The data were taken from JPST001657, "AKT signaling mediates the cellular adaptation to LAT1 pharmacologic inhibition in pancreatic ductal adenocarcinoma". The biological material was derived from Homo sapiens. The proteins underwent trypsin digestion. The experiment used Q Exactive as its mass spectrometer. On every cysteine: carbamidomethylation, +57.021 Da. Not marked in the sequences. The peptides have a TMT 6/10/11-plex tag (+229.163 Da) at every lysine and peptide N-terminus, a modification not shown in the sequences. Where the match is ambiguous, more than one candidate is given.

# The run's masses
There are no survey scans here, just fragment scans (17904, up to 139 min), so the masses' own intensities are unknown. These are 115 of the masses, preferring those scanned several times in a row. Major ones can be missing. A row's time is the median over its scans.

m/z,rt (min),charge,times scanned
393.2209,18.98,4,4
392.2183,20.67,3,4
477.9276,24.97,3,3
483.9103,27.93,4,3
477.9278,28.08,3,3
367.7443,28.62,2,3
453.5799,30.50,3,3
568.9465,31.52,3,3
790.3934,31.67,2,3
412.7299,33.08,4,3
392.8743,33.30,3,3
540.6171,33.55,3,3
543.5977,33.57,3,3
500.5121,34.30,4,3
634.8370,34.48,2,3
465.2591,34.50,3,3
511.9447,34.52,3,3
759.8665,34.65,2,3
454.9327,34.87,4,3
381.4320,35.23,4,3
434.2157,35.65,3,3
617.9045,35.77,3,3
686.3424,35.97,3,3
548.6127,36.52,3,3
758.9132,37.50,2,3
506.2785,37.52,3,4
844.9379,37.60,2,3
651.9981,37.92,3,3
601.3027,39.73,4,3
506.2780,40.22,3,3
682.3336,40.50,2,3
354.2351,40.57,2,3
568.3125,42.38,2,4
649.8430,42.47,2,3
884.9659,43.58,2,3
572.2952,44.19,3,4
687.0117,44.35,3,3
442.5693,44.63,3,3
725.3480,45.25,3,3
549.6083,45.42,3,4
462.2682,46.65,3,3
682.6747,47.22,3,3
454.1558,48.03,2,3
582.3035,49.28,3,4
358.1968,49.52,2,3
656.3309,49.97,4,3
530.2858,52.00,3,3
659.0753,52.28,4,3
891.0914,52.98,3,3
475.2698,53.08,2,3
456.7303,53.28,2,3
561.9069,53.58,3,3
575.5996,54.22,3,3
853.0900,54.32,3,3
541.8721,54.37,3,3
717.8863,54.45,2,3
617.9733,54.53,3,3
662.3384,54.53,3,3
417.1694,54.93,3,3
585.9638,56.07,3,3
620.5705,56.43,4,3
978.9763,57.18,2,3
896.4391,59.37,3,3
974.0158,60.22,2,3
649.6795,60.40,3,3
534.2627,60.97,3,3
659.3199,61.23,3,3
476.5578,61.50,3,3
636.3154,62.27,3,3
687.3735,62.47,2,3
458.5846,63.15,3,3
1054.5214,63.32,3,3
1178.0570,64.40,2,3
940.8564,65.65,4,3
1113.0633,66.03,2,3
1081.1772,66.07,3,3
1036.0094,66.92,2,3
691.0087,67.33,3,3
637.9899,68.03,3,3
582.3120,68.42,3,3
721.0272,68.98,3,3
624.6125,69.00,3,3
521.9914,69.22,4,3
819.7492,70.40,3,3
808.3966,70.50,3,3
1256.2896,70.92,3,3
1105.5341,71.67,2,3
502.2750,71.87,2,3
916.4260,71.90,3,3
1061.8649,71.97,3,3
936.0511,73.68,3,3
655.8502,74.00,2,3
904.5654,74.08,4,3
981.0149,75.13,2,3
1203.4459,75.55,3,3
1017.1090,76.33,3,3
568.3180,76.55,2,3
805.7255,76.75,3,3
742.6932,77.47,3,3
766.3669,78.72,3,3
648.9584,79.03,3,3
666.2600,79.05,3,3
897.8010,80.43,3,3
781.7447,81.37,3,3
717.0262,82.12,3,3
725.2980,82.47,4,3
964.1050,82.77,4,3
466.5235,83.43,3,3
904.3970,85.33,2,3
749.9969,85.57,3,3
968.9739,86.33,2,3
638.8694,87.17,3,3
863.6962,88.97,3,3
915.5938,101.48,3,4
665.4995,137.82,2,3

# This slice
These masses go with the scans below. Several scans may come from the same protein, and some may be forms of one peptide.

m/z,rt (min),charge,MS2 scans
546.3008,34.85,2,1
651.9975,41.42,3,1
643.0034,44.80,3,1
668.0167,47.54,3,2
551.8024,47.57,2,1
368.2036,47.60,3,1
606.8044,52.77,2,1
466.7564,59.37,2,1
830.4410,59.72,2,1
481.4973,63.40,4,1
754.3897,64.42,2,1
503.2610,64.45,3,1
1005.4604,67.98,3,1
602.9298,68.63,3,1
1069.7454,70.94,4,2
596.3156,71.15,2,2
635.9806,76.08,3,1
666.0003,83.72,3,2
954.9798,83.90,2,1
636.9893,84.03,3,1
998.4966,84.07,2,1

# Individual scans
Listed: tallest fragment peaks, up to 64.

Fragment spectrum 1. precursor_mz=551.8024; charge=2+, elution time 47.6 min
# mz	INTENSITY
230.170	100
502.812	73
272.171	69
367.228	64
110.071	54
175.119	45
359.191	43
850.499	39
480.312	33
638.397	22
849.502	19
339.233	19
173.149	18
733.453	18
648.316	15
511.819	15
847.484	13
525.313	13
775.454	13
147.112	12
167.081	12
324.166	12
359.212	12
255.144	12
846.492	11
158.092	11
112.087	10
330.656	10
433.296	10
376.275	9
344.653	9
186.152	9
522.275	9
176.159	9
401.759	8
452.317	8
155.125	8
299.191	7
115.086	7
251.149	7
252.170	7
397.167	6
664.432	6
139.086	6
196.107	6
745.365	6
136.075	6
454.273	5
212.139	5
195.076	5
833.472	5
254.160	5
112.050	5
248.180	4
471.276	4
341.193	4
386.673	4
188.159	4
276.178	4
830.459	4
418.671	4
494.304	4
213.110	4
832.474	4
Peak annotations: 175.119 (y1) | 272.171 (y2) | 367.228 (b1) | 480.312 (b2) | 664.432 (b4) | 158.092 (y1-NH3) | 254.160 (y2-H2O) | 255.144 (y2-NH3) | 341.193 (y3-H3PO4) | 454.273 (y4-H3PO4) | 525.313 (y5-H3PO4) | 638.397 (y6-H3PO4) | 733.453 (b5-H3PO4) | 339.233 (a1) | 452.317 (a2) | 502.812 (p-H3PO4++) | 110.071 (Imm-H) | 112.087 (Imm-R-NH3) | 230.170 (intact tag)
Top candidate: HIALS[Phospho]PR 90%; else HLALS[Phospho]PR 10%
I/L variants: identical fragment masses.
Protein: DNA-directed RNA polymerase I subunit RPA43 (POLR1F, Q3B726) (or a close relative)

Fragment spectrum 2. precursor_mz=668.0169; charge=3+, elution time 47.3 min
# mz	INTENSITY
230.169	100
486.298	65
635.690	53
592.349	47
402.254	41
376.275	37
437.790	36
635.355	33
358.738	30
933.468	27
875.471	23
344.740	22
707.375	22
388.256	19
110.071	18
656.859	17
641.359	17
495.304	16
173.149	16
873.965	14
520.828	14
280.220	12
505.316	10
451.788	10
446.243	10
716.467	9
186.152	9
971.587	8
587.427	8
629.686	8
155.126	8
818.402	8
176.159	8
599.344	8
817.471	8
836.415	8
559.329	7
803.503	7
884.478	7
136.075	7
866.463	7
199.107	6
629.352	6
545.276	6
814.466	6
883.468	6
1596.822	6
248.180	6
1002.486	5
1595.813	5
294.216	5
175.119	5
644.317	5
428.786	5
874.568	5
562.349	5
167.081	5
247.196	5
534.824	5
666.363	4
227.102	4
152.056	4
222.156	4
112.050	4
Peak annotations: 376.275 (y1) | 505.316 (y2) | 592.349 (y3) | 707.375 (y4) | 836.415 (y5) | 933.468 (y6) | 587.427 (b1) | 294.216 (b1++) | 716.467 (b2) | 358.738 (b2++) | 803.503 (b3) | 402.254 (b3++) | 451.788 (b4++) | 818.402 (y5-H2O) | 1002.486 (y7-H3PO4) | 971.587 (b5-H3PO4) | 486.298 (b5-H3PO4++) | 534.824 (b6-H3PO4++) | 599.344 (b7-H3PO4++) | 656.859 (b8-H3PO4++) | 635.355 (p-H3PO4+++) | 199.107 (int(PE-CO)) | 227.102 (int(PE)) | 230.169 (intact tag) | 635.690 (p-H3PO4+++ 13C)
Top candidate: KESVS[Phospho]PEDSEK 99%
Protein: Replication factor C subunit 1 (RFC1, P35251)

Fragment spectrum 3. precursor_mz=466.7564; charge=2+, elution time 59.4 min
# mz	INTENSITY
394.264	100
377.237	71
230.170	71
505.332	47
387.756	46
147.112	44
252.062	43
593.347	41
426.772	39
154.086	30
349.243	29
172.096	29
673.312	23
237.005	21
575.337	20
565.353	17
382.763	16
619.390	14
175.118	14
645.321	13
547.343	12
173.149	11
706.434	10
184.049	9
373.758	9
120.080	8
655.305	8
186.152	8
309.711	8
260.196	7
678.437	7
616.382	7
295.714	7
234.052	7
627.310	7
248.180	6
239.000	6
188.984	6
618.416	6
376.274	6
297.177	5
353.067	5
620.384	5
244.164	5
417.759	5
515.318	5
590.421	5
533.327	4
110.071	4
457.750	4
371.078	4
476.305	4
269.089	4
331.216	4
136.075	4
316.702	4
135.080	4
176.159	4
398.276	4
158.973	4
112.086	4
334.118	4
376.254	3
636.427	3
Peak annotations: nothing assigned
Top candidate: no confident match

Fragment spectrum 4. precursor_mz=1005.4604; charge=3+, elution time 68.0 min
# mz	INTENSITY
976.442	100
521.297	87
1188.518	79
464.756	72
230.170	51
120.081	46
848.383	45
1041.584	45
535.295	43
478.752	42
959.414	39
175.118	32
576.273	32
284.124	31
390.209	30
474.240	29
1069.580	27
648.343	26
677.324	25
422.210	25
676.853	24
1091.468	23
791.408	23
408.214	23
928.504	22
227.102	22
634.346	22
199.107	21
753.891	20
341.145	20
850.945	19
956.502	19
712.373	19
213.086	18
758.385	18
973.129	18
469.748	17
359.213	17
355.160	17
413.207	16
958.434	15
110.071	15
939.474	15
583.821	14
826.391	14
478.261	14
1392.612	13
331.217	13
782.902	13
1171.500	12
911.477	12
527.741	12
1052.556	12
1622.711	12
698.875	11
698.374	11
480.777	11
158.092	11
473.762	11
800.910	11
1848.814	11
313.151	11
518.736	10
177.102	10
Peak annotations: 175.118 (y1) | 390.209 (y3) | 576.273 (y5) | 677.324 (y6) | 848.383 (y8) | 976.442 (y9) | 1091.468 (y10) | 1188.518 (y11) | 1392.612 (y13) | 359.213 (b1) | 474.240 (b2) | 527.741 (b7++) | 158.092 (y1-NH3) | 958.434 (y9-H2O) | 959.414 (y9-NH3) | 1171.500 (y11-NH3) | 422.210 (b6-H3PO4++) | 956.502 (b7-H3PO4) | 478.752 (b7-H3PO4++) | 518.736 (b7-H2O++) | 1069.580 (b8-H3PO4) | 535.295 (b8-H3PO4++) | 583.821 (b9-H3PO4++) | 648.343 (b10-H3PO4++) | 676.853 (b11-H3PO4++) | 712.373 (b12-H3PO4++) | 791.408 (b14-H3PO4++) | 331.217 (a1) | 199.107 (int(PE-CO)) | 213.086 (int(PD)) | 227.102 (int(PE)) | 284.124 (int(PEG)) | 341.145 (int(PDQ)) | 355.160 (int(PEGA)) | 120.081 (Imm-F) | 230.170 (intact tag)
Top candidate: EDSRGS[Phospho]LIPEGATGFPDQGNTGENTR 60%; else EDS[Phospho]RGSLIPEGATGFPDQGNTGENTR 35%
The peaks do not settle the modification site.
Protein: Dedicator of cytokinesis protein 11 (DOCK11, Q5JSL3)

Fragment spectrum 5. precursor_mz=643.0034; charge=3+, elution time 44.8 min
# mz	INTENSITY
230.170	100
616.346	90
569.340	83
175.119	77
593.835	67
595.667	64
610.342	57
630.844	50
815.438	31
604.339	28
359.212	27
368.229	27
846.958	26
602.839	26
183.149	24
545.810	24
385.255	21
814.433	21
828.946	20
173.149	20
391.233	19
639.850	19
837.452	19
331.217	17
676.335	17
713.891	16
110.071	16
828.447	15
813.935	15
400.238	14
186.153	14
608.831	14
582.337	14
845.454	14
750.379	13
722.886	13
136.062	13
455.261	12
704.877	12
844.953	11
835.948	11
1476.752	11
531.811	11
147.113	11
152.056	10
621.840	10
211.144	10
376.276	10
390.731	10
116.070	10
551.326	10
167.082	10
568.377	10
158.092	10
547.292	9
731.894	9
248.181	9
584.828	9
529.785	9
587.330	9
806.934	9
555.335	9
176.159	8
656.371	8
Peak annotations: 175.119 (y1) | 385.255 (y3) | 569.340 (y5) | 656.371 (y6) | 359.212 (b1) | 547.292 (b3) | 676.335 (b4) | 545.810 (b6++) | 158.092 (y1-NH3) | 368.229 (y3-NH3) | 455.261 (y4-NH3) | 551.326 (y5-H2O) | 587.330 (b7-H3PO4++) | 630.844 (b8-H3PO4++) | 722.886 (b10-H3PO4++) | 331.217 (a1) | 610.342 (p-H3PO4+++) | 230.170 (intact tag)
Top candidate: ETSEGKT[Phospho]SPSPIR 95%
Protein: Histone acetyltransferase KAT6B (KAT6B, Q8WYB5)

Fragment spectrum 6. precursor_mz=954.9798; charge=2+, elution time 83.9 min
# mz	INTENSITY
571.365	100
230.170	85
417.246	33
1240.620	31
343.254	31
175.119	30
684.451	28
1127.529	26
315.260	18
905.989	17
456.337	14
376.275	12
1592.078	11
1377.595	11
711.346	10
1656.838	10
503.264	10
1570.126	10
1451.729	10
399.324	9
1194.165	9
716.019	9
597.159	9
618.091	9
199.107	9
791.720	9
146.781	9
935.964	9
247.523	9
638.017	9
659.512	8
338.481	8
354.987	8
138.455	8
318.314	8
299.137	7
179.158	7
Peak annotations: 175.119 (y1) | 417.246 (y3) | 343.254 (b1) | 456.337 (b2) | 571.365 (b3) | 684.451 (b4) | 1127.529 (y11-H3PO4) | 1240.620 (y12-H3PO4) | 315.260 (a1) | 905.989 (p-H3PO4++) | 230.170 (intact tag)
Top candidate: LLDLPAAAS[Phospho]SEDIER 45%; else LLDLPAAASS[Phospho]EDIER 40%
The peaks do not settle the modification site.
Protein: Galanin peptides (GAL, P22466)

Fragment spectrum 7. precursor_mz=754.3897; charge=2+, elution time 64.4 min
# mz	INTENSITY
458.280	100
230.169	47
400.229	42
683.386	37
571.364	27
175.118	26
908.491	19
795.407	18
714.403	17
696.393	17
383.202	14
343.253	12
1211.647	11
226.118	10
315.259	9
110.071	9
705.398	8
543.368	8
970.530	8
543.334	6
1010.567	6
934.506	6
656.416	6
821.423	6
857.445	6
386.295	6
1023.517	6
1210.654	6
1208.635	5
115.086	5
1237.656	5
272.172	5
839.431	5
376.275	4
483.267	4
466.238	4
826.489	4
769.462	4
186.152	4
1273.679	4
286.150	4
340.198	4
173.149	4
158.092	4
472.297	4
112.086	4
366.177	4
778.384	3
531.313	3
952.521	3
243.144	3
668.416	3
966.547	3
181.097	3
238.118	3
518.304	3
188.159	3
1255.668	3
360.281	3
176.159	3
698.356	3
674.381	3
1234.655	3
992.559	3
Peak annotations: 175.118 (y1) | 400.229 (y3) | 343.253 (b1) | 458.280 (b2) | 571.364 (b3) | 668.416 (b4) | 769.462 (b5) | 826.489 (b6) | 158.092 (y1-NH3) | 286.150 (y2-NH3) | 383.202 (y3-NH3) | 483.267 (y4-H3PO4) | 839.431 (y8-H3PO4) | 952.521 (y9-H3PO4) | 1010.567 (b8-H3PO4) | 315.259 (a1) | 543.368 (a3) | 705.398 (p-H3PO4++) | 226.118 (int(PQ)) | 112.086 (Imm-R-NH3) | 230.169 (intact tag)
Top candidate: LDIPTGTT[Phospho]PQR 98%
Protein: Kinesin-like protein KIF11 (KIF11, P52732)

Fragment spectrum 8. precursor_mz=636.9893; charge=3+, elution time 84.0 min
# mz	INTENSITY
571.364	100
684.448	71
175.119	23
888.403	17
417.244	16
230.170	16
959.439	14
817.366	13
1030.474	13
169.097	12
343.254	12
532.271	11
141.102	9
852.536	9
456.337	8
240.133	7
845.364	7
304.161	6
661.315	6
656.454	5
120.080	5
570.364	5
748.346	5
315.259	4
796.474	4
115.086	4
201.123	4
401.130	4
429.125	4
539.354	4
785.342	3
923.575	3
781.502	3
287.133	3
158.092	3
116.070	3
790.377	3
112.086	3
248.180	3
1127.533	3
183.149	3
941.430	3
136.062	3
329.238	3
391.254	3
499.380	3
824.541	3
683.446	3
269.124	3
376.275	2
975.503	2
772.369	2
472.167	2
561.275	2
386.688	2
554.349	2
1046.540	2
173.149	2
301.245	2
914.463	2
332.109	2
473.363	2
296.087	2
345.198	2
Peak annotations: 175.119 (y1) | 304.161 (y2) | 417.244 (y3) | 532.271 (y4) | 661.315 (y5) | 748.346 (y6) | 343.254 (b1) | 456.337 (b2) | 571.364 (b3) | 684.448 (b4) | 781.502 (b5) | 852.536 (b6) | 923.575 (b7) | 158.092 (y1-NH3) | 287.133 (y2-NH3) | 817.366 (y7-H3PO4) | 888.403 (y8-H3PO4) | 959.439 (y9-H3PO4) | 1030.474 (y10-H3PO4) | 1127.533 (y11-H3PO4) | 315.259 (a1) | 656.454 (a4) | 824.541 (a6) | 141.102 (int(PA-CO)) | 169.097 (int(PA)) | 240.133 (int(PAA)) | 332.109 (int(SED)) | 112.086 (Imm-R-NH3) | 230.170 (intact tag)
Top candidate: LLDLPAAAS[Phospho]SEDIER 95%
Protein: Galanin peptides (GAL, P22466)

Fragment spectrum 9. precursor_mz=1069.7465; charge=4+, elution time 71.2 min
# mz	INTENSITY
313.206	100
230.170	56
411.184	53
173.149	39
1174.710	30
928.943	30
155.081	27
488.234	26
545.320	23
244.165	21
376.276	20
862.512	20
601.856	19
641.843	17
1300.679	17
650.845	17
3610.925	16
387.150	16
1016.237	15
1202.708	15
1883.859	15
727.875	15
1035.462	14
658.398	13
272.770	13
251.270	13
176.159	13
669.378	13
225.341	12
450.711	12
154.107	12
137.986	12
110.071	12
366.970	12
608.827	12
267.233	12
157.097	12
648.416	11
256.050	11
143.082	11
Peak annotations: nothing assigned
Top candidate: no reliable match

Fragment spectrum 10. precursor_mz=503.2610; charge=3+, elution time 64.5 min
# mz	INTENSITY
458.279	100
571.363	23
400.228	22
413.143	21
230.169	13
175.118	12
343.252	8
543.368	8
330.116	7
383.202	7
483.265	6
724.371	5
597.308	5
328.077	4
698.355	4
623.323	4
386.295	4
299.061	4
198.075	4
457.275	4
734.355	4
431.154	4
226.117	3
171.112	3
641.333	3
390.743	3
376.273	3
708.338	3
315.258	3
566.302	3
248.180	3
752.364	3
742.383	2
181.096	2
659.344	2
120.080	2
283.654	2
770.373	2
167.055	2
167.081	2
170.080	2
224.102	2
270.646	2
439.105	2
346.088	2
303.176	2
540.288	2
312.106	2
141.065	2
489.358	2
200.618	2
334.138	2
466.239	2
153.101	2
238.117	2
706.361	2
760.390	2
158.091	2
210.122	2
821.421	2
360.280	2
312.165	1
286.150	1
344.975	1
Same neutral mass as scan 7, at another charge and at about the same time. Shared peaks include that scan's b1, b2, b3, y1 and y3.
Peak annotations: 175.118 (y1) | 303.176 (y2) | 400.228 (y3) | 200.618 (y3++) | 343.252 (b1) | 458.279 (b2) | 571.363 (b3) | 158.091 (y1-NH3) | 286.150 (y2-NH3) | 383.202 (y3-NH3) | 483.265 (y4-H3PO4) | 641.333 (y6-H3PO4) | 742.383 (y7-H3PO4) | 315.258 (a1) | 543.368 (a3) | 226.117 (int(PQ)) | 230.169 (intact tag)
Top candidate: LDIPTGTT[Phospho]PQR 75%; else LDIPT[Phospho]GTTPQR 20%
The peaks do not settle the modification site.
Protein: Kinesin-like protein KIF11 (KIF11, P52732)

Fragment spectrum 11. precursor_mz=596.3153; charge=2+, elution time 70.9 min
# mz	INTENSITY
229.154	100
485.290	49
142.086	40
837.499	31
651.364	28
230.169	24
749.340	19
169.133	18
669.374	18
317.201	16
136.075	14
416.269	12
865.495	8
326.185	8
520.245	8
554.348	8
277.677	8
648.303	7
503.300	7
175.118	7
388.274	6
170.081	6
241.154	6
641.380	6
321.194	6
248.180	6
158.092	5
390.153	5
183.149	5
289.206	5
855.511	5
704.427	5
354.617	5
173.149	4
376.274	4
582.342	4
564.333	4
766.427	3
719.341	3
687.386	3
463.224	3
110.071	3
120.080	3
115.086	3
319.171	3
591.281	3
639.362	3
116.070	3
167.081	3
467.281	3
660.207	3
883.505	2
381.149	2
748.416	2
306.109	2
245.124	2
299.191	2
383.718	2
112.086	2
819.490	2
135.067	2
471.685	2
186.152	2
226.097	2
Peak annotations: 229.154 (y2) | 317.201 (b1) | 416.269 (b2) | 503.300 (b3) | 485.290 (b3-H2O) | 582.342 (b4-H2O) | 669.374 (b5-H3PO4) | 749.340 (b5-H2O) | 766.427 (b6-H3PO4) | 865.495 (b7-H3PO4) | 289.206 (a1) | 388.274 (a2) | 230.169 (intact tag)
Top candidate: SVSPS[Phospho]PVPL 80%; else SVS[Phospho]PSPVPL 20%
The peaks do not settle the modification site.
Protein: Kinesin-like protein KIF23 (KIF23, Q02241)

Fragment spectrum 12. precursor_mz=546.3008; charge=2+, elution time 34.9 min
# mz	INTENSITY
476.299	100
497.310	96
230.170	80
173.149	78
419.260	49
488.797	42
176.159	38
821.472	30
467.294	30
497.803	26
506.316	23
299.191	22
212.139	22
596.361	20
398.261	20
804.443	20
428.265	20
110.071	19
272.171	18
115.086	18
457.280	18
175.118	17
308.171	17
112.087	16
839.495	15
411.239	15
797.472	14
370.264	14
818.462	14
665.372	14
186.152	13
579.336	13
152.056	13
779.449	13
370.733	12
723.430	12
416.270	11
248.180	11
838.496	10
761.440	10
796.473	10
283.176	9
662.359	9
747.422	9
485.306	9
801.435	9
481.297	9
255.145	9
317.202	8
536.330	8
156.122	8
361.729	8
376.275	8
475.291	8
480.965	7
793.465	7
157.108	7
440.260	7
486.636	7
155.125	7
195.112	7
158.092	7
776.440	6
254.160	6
Peak annotations: 175.118 (y1) | 272.171 (y2) | 428.265 (y3) | 157.108 (y1-H2O) | 158.092 (y1-NH3) | 254.160 (y2-H2O) | 255.145 (y2-NH3) | 411.239 (y3-NH3) | 361.729 (b5-H3PO4++) | 497.310 (p-H3PO4++) | 112.087 (Imm-R-NH3) | 230.170 (intact tag)
Top candidate: S[Phospho]PAVRPR 95%
Protein: Microtubule-associated serine/threonine-protein kinase 1 (MAST1, Q9Y2H9)

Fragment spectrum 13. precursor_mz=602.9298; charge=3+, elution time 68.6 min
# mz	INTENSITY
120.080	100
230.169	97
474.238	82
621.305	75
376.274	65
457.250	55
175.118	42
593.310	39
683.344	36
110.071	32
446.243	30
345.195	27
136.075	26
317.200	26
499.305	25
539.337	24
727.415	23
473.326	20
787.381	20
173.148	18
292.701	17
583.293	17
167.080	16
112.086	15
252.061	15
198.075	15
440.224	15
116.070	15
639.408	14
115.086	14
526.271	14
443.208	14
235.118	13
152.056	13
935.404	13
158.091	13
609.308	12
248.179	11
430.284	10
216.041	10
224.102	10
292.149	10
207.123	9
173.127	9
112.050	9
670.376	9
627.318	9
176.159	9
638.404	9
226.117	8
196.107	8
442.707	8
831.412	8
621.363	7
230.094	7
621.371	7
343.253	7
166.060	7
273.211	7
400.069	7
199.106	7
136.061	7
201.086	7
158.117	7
Peak annotations: 175.118 (y1) | 457.250 (y4) | 345.195 (b1) | 474.238 (b2) | 621.305 (b3) | 935.404 (b6) | 158.091 (y1-NH3) | 440.224 (y4-NH3) | 526.271 (y5-H3PO4) | 627.318 (y6-H3PO4) | 831.412 (y8-H3PO4) | 317.200 (a1) | 446.243 (a2) | 593.310 (a3) | 112.086 (Imm-R-NH3) | 120.080 (Imm-F) | 230.169 (intact tag)
Top candidate: DEFPCGFTS[Phospho]PANR 95%
Protein: Dedicator of cytokinesis protein 11 (DOCK11, Q5JSL3)

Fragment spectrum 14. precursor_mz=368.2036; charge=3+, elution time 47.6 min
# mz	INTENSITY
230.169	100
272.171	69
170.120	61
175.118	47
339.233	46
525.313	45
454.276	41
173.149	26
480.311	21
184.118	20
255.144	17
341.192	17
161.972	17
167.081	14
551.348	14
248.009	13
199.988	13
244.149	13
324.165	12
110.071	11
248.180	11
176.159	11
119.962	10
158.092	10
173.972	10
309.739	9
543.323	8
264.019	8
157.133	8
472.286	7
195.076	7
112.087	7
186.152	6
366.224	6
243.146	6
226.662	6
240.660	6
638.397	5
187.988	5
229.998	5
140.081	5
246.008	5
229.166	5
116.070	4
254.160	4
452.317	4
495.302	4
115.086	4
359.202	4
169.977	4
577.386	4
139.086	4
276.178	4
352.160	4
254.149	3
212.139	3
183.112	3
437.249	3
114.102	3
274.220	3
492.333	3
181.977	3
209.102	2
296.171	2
The same neutral mass as scan 1, at another charge and at about the same time. Shared peaks include scan 1's b2, y1 and y2.
Peak annotations: 175.118 (y1) | 272.171 (y2) | 184.118 (b1++) | 480.311 (b2) | 240.660 (b2++) | 551.348 (b3) | 276.178 (b3++) | 158.092 (y1-NH3) | 254.160 (y2-H2O) | 255.144 (y2-NH3) | 341.192 (y3-H3PO4) | 454.276 (y4-H3PO4) | 525.313 (y5-H3PO4) | 638.397 (y6-H3PO4) | 339.233 (a1) | 452.317 (a2) | 110.071 (Imm-H) | 112.087 (Imm-R-NH3) | 230.169 (intact tag)
Top candidate: HIALS[Phospho]PR 90%; else HLALS[Phospho]PR 10%
I/L variants: identical fragment masses.
Protein: DNA-directed RNA polymerase I subunit RPA43 (POLR1F, Q3B726) (or a close relative)

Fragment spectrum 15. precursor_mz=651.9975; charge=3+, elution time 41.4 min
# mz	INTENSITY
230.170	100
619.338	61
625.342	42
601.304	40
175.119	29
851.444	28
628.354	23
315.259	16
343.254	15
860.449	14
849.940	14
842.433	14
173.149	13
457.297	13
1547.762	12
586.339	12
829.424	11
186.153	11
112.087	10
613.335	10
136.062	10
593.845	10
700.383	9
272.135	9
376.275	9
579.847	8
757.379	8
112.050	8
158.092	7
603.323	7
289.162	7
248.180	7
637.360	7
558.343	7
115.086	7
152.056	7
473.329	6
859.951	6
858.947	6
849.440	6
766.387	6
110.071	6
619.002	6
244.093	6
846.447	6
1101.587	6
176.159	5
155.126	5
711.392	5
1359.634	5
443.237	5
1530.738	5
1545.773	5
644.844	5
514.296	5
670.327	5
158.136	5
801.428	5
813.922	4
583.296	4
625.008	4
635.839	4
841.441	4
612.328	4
Peak annotations: 175.119 (y1) | 289.162 (y2) | 601.304 (y5) | 343.254 (b1) | 457.297 (b2) | 586.339 (b3) | 700.383 (b4) | 829.424 (b5) | 593.845 (b6++) | 158.092 (y1-NH3) | 272.135 (y2-NH3) | 583.296 (y5-H2O) | 670.327 (y6-H3PO4) | 514.296 (y7-H3PO4++) | 635.839 (y9-H3PO4++) | 757.379 (y11-H3PO4++) | 628.354 (b7-H3PO4++) | 841.441 (b11-H3PO4++) | 315.259 (a1) | 558.343 (a3) | 801.428 (a5) | 619.338 (p-H3PO4+++) | 112.087 (Imm-R-NH3) | 230.170 (intact tag)
Top candidate: INENEKS[Phospho]PSQNR 99%
Protein: Fizzy-related protein homolog (FZR1, Q9UM11)

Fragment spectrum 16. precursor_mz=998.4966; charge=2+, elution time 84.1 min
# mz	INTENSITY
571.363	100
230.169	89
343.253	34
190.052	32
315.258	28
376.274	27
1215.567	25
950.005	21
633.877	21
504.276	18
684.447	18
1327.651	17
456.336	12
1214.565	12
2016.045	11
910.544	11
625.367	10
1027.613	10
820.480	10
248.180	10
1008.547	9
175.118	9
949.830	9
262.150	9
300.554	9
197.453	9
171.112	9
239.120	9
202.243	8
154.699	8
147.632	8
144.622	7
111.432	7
Peak annotations: 262.150 (y2) | 504.276 (y4) | 343.253 (b1) | 456.336 (b2) | 571.363 (b3) | 684.447 (b4) | 1214.565 (y12-H3PO4) | 1327.651 (y13-H3PO4) | 315.258 (a1) | 230.169 (intact tag)
Top candidate: LLDLPAAAS[Phospho]SEDIERS 50%; else LLDLPAAASS[Phospho]EDIERS 40%
The peaks do not settle the modification site.
Protein: Galanin peptides (GAL, P22466)

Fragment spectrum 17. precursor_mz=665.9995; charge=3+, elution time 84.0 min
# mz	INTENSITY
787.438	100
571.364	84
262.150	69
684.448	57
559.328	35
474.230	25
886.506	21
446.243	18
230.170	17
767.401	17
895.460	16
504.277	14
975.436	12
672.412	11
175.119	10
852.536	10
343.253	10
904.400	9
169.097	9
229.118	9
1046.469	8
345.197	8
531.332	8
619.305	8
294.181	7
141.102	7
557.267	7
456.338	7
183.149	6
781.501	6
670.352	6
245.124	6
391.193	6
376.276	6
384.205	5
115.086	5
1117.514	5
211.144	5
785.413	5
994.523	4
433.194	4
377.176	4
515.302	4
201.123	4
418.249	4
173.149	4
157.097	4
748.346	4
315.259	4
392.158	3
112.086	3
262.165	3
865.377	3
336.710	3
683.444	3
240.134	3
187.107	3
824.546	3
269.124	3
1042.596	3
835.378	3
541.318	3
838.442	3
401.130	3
Relative to scan 8, the neutral mass is about 87.03 Da heavier. The peaks in common include that scan's b1, b2, b3, b4, b5 and b6. Moved by the same mass: that scan's y1 to 262.150 (y2 here), y2 to 391.193 (y3 here), y3 to 504.277 (y4 here), y4 to 619.305 (y5 here), y5 to 748.346 (y6 here).
Peak annotations: 262.150 (y2) | 391.193 (y3) | 504.277 (y4) | 619.305 (y5) | 748.346 (y6) | 835.378 (y7) | 343.253 (b1) | 456.338 (b2) | 571.364 (b3) | 684.448 (b4) | 781.501 (b5) | 852.536 (b6) | 245.124 (y2-NH3) | 904.400 (y8-H3PO4) | 975.436 (y9-H3PO4) | 1046.469 (y10-H3PO4) | 1117.514 (y11-H3PO4) | 315.259 (a1) | 824.546 (a6) | 141.102 (int(PA-CO)) | 169.097 (int(PA)) | 183.149 (int(LP-CO)) | 201.123 (int(LD-CO)) | 211.144 (int(LP)) | 229.118 (int(LD)) | 240.134 (int(PAA)) | 112.086 (Imm-R-NH3) | 230.170 (intact tag)
Top candidate: LLDLPAAAS[Phospho]SEDIERS 90%; else LLDLPAAASS[Phospho]EDIERS 10%
The peaks do not settle the modification site.
Protein: Galanin peptides (GAL, P22466)

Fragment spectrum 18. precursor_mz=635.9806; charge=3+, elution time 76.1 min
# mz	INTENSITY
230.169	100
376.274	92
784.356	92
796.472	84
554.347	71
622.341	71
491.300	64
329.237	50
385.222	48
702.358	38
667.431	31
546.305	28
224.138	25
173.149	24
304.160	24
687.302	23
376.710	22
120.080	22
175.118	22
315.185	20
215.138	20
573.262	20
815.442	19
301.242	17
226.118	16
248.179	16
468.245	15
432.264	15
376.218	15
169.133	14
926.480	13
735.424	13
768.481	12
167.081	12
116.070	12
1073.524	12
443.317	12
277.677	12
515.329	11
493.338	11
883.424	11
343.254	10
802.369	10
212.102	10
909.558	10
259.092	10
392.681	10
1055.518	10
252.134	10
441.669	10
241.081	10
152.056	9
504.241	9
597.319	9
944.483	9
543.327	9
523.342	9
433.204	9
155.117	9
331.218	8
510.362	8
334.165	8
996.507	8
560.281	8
Peak annotations: 376.274 (y1) | 491.300 (y2) | 622.341 (y3) | 735.424 (y4) | 597.319 (y8++) | 331.218 (b1) | 432.264 (b2) | 546.305 (b3) | 702.358 (b5-H3PO4) | 815.442 (b6-H3PO4) | 944.483 (b7-H3PO4) | 1073.524 (b8-H3PO4) | 230.169 (intact tag)
Top candidate: TTNS[Phospho]SLEEIMDK 65%; else TTNSS[Phospho]LEEIMDK 35%
The peaks do not settle the modification site.
Protein: Intermembrane lipid transfer protein VPS13C (VPS13C, Q709C8)

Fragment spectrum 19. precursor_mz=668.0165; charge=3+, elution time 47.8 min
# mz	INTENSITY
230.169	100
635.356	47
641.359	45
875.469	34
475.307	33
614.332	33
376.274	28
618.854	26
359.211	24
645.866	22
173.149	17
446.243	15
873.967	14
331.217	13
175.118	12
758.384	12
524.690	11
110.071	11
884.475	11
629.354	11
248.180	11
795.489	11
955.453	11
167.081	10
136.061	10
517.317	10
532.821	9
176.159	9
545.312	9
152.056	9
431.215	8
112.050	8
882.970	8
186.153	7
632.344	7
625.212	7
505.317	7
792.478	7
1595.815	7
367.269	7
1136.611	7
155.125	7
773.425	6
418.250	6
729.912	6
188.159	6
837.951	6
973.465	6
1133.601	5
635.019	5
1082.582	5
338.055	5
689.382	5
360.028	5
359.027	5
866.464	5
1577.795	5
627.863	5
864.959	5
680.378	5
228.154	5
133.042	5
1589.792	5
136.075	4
Peak annotations: 376.274 (y1) | 367.269 (y2++) | 475.307 (y4++) | 532.821 (y5++) | 645.866 (y7++) | 359.211 (b1) | 446.243 (b2) | 545.312 (b3) | 680.378 (y8-H3PO4++) | 729.912 (y9-H3PO4++) | 773.425 (y10-H3PO4++) | 614.332 (b4-H3PO4) | 955.453 (b7-H3PO4) | 331.217 (a1) | 418.250 (a2) | 517.317 (a3) | 635.356 (p-H3PO4+++) | 230.169 (intact tag)
Top candidate: ESVS[Phospho]PEDSEKK 99%
Protein: Replication factor C subunit 1 (RFC1, P35251)

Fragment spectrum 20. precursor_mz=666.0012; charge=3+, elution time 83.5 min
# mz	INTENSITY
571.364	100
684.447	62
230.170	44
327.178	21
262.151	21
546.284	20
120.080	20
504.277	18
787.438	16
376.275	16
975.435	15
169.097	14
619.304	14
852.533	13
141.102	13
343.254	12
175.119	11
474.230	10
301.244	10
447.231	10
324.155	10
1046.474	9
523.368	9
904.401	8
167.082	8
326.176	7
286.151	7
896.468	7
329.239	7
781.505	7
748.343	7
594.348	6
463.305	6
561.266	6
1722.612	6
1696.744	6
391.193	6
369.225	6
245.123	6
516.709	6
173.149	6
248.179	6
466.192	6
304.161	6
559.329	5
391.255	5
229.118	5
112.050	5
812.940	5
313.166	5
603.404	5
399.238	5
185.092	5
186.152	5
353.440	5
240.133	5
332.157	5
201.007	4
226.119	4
Same precursor as scan 17. A modification may sit on another residue here, which would move the fragments between the two sites. The peaks in common include scan 17's b4, b5, b6, y2, y3, y4, y5 and y6.
Peak annotations: 262.151 (y2) | 391.193 (y3) | 504.277 (y4) | 619.304 (y5) | 748.343 (y6) | 343.254 (b1) | 571.364 (b3) | 684.447 (b4) | 781.505 (b5) | 852.533 (b6) | 245.123 (y2-NH3) | 904.401 (y8-H3PO4) | 975.435 (y9-H3PO4) | 1046.474 (y10-H3PO4) | 141.102 (int(PA-CO)) | 169.097 (int(PA)) | 229.118 (int(LD)) | 240.133 (int(PAA)) | 286.151 (int(ER)) | 230.170 (intact tag)
Top candidate: LLDLPAAASS[Phospho]EDIERS 60%; else LLDLPAAAS[Phospho]SEDIERS 40%
The peaks do not settle the modification site.
Protein: Galanin peptides (GAL, P22466)

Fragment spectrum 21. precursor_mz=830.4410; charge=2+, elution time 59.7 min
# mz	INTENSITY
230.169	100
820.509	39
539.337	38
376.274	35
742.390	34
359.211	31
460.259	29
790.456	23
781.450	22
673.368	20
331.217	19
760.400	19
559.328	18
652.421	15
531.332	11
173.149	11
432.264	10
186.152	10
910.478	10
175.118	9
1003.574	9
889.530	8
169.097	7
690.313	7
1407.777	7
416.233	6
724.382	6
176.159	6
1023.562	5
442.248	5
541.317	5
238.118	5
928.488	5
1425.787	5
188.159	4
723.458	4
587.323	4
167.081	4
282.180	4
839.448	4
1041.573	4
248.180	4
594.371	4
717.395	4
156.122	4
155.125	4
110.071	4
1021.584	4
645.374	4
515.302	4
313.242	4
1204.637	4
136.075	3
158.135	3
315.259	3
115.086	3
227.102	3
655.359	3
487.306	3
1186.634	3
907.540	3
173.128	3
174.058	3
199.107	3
Peak annotations: 376.274 (y1) | 539.337 (y2) | 652.421 (y3) | 723.458 (y4) | 820.509 (y5) | 359.211 (b1) | 460.259 (b2) | 559.328 (b3) | 673.368 (b4) | 889.530 (y6-H3PO4) | 1003.574 (y7-H3PO4) | 442.248 (b2-H2O) | 541.317 (b3-H2O) | 655.359 (b4-H2O) | 742.390 (b5-H3PO4) | 839.448 (b6-H3PO4) | 910.478 (b7-H3PO4) | 1023.562 (b8-H3PO4) | 1186.634 (b9-H3PO4) | 331.217 (a1) | 432.264 (a2) | 531.332 (a3) | 645.374 (a4) | 781.450 (p-H3PO4++) | 169.097 (int(PA)) | 282.180 (int(PAI)) | 136.075 (Imm-Y) | 230.169 (intact tag)
Top candidate: ETVNS[Phospho]PAIYK 99%
Protein: Probable U3 small nucleolar RNA-associated protein 11 (UTP11, Q9Y3A2)

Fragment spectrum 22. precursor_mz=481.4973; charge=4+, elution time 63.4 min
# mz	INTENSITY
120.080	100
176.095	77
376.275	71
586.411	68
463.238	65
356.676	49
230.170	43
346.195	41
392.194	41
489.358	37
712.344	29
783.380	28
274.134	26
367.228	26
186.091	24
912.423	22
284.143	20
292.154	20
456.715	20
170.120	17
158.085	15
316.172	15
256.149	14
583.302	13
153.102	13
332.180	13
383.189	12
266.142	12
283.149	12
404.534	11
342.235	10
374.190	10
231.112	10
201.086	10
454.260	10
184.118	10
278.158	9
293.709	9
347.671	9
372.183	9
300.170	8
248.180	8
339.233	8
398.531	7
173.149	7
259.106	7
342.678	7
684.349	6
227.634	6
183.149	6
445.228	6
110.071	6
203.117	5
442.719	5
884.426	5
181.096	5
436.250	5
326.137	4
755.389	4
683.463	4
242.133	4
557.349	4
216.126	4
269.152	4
Peak annotations: 376.275 (y1) | 489.358 (y2) | 586.411 (y3) | 293.709 (y3++) | 683.463 (y4) | 342.235 (y4++) | 367.228 (b1) | 184.118 (b1++) | 454.260 (b2) | 227.634 (b2++) | 583.302 (b3) | 292.154 (b3++) | 712.344 (b4) | 356.676 (b4++) | 783.380 (b5) | 392.194 (b5++) | 912.423 (b6) | 456.715 (b6++) | 436.250 (b2-H2O) | 283.149 (b3-H2O++) | 347.671 (b4-H2O++) | 383.189 (b5-H2O++) | 339.233 (a1) | 684.349 (a4) | 755.389 (a5) | 884.426 (a6) | 201.086 (int(EA)) | 110.071 (Imm-H) | 120.080 (Imm-F) | 230.170 (intact tag)
Top candidate: HSEEAEFT[Phospho]PPLK 99%
Protein: DNA-directed RNA polymerase I subunit RPA43 (POLR1F, Q3B726)

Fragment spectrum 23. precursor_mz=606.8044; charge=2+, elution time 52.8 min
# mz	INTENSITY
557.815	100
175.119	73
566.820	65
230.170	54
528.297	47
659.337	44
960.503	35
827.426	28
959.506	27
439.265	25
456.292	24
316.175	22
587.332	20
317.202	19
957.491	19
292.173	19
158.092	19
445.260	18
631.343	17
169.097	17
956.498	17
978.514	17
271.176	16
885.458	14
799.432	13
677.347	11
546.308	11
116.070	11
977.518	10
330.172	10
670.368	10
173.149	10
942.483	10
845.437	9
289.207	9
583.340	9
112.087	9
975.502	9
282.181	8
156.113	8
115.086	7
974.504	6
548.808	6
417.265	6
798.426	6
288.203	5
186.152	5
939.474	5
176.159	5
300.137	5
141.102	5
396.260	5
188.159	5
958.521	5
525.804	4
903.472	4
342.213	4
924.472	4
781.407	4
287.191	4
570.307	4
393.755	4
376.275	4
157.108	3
Peak annotations: 175.119 (y1) | 288.203 (y2) | 456.292 (y4) | 587.332 (y5) | 317.202 (b1) | 445.260 (b2) | 157.108 (y1-H2O) | 158.092 (y1-NH3) | 271.176 (y2-NH3) | 342.213 (y3-NH3) | 439.265 (y4-NH3) | 570.307 (y5-NH3) | 670.368 (y6-H3PO4) | 798.426 (y7-H3PO4) | 528.297 (b3-H3PO4) | 659.337 (b4-H3PO4) | 827.426 (b6-H3PO4) | 289.207 (a1) | 417.265 (a2) | 557.815 (p-H3PO4++) | 141.102 (int(PA-CO)) | 169.097 (int(PA)) | 282.181 (int(PAL)) | 300.137 (int(MPA)) | 112.087 (Imm-R-NH3) | 230.170 (intact tag)
Top candidate: SQT[Phospho]MPALR 99%
Protein: Dedicator of cytokinesis protein 11 (DOCK11, Q5JSL3)

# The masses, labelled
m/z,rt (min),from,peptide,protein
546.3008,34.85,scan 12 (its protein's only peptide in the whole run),S[Phospho]PAVRPR,MAST1 (rests on one peptide)
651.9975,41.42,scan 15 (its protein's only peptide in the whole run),INENEKS[Phospho]PSQNR,FZR1 (rests on one peptide)
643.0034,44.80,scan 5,ETSEGKT[Phospho]SPSPIR,KAT6B
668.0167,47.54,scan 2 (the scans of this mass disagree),KESVS[Phospho]PEDSEK,RFC1
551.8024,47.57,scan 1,HIALS[Phospho]PR,POLR1F (or a close relative)
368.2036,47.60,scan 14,HIALS[Phospho]PR,POLR1F (or a close relative)
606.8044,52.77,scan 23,SQT[Phospho]MPALR,DOCK11
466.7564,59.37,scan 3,unknown,-
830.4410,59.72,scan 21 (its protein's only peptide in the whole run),ETVNS[Phospho]PAIYK,UTP11 (rests on one peptide)
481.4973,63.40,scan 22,HSEEAEFT[Phospho]PPLK,POLR1F
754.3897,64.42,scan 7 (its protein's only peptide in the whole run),LDIPTGTT[Phospho]PQR,KIF11 (rests on one peptide)
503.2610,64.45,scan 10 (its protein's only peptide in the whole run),LDIPTGTT[Phospho]PQR (site uncertain),KIF11 (rests on one peptide)
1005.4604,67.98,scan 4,EDSRGS[Phospho]LIPEGATGFPDQGNTGENTR (site uncertain),DOCK11
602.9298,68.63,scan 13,DEFPCGFTS[Phospho]PANR,DOCK11
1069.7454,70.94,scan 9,unknown,-
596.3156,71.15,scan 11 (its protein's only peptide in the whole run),SVSPS[Phospho]PVPL (site uncertain),KIF23 (rests on one peptide)
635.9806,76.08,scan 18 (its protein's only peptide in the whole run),TTNS[Phospho]SLEEIMDK (site uncertain),VPS13C (rests on one peptide)
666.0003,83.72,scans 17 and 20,LLDLPAAAS[Phospho]SEDIERS (site uncertain),GAL
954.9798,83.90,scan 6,LLDLPAAAS[Phospho]SEDIER (site uncertain),GAL
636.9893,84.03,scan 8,LLDLPAAAS[Phospho]SEDIER,GAL
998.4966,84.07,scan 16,LLDLPAAAS[Phospho]SEDIERS (site uncertain),GAL

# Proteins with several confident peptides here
- Scans 1, 14 and 22: 2 peptides of DNA-directed RNA polymerase I subunit RPA43 (POLR1F, Q3B726). These scans cover residues 56-62 and 315-326 of its 338 residues. 1 of the peptides could also come from a close relative.
- Scans 2 and 19: 2 peptides of Replication factor C subunit 1 (RFC1, P35251). These scans cover residues 364-375 of its 1148 residues.
- Scans 4, 13 and 23: 3 peptides of Dedicator of cytokinesis protein 11 (DOCK11, Q5JSL3). These scans cover residues 1200-1212, 1235-1260 and 1350-1357 of its 2073 residues.
- Scans 6, 8, 16, 17 and 20: 2 peptides of Galanin peptides (GAL, P22466). These scans cover residues 108-123 of its 123 residues.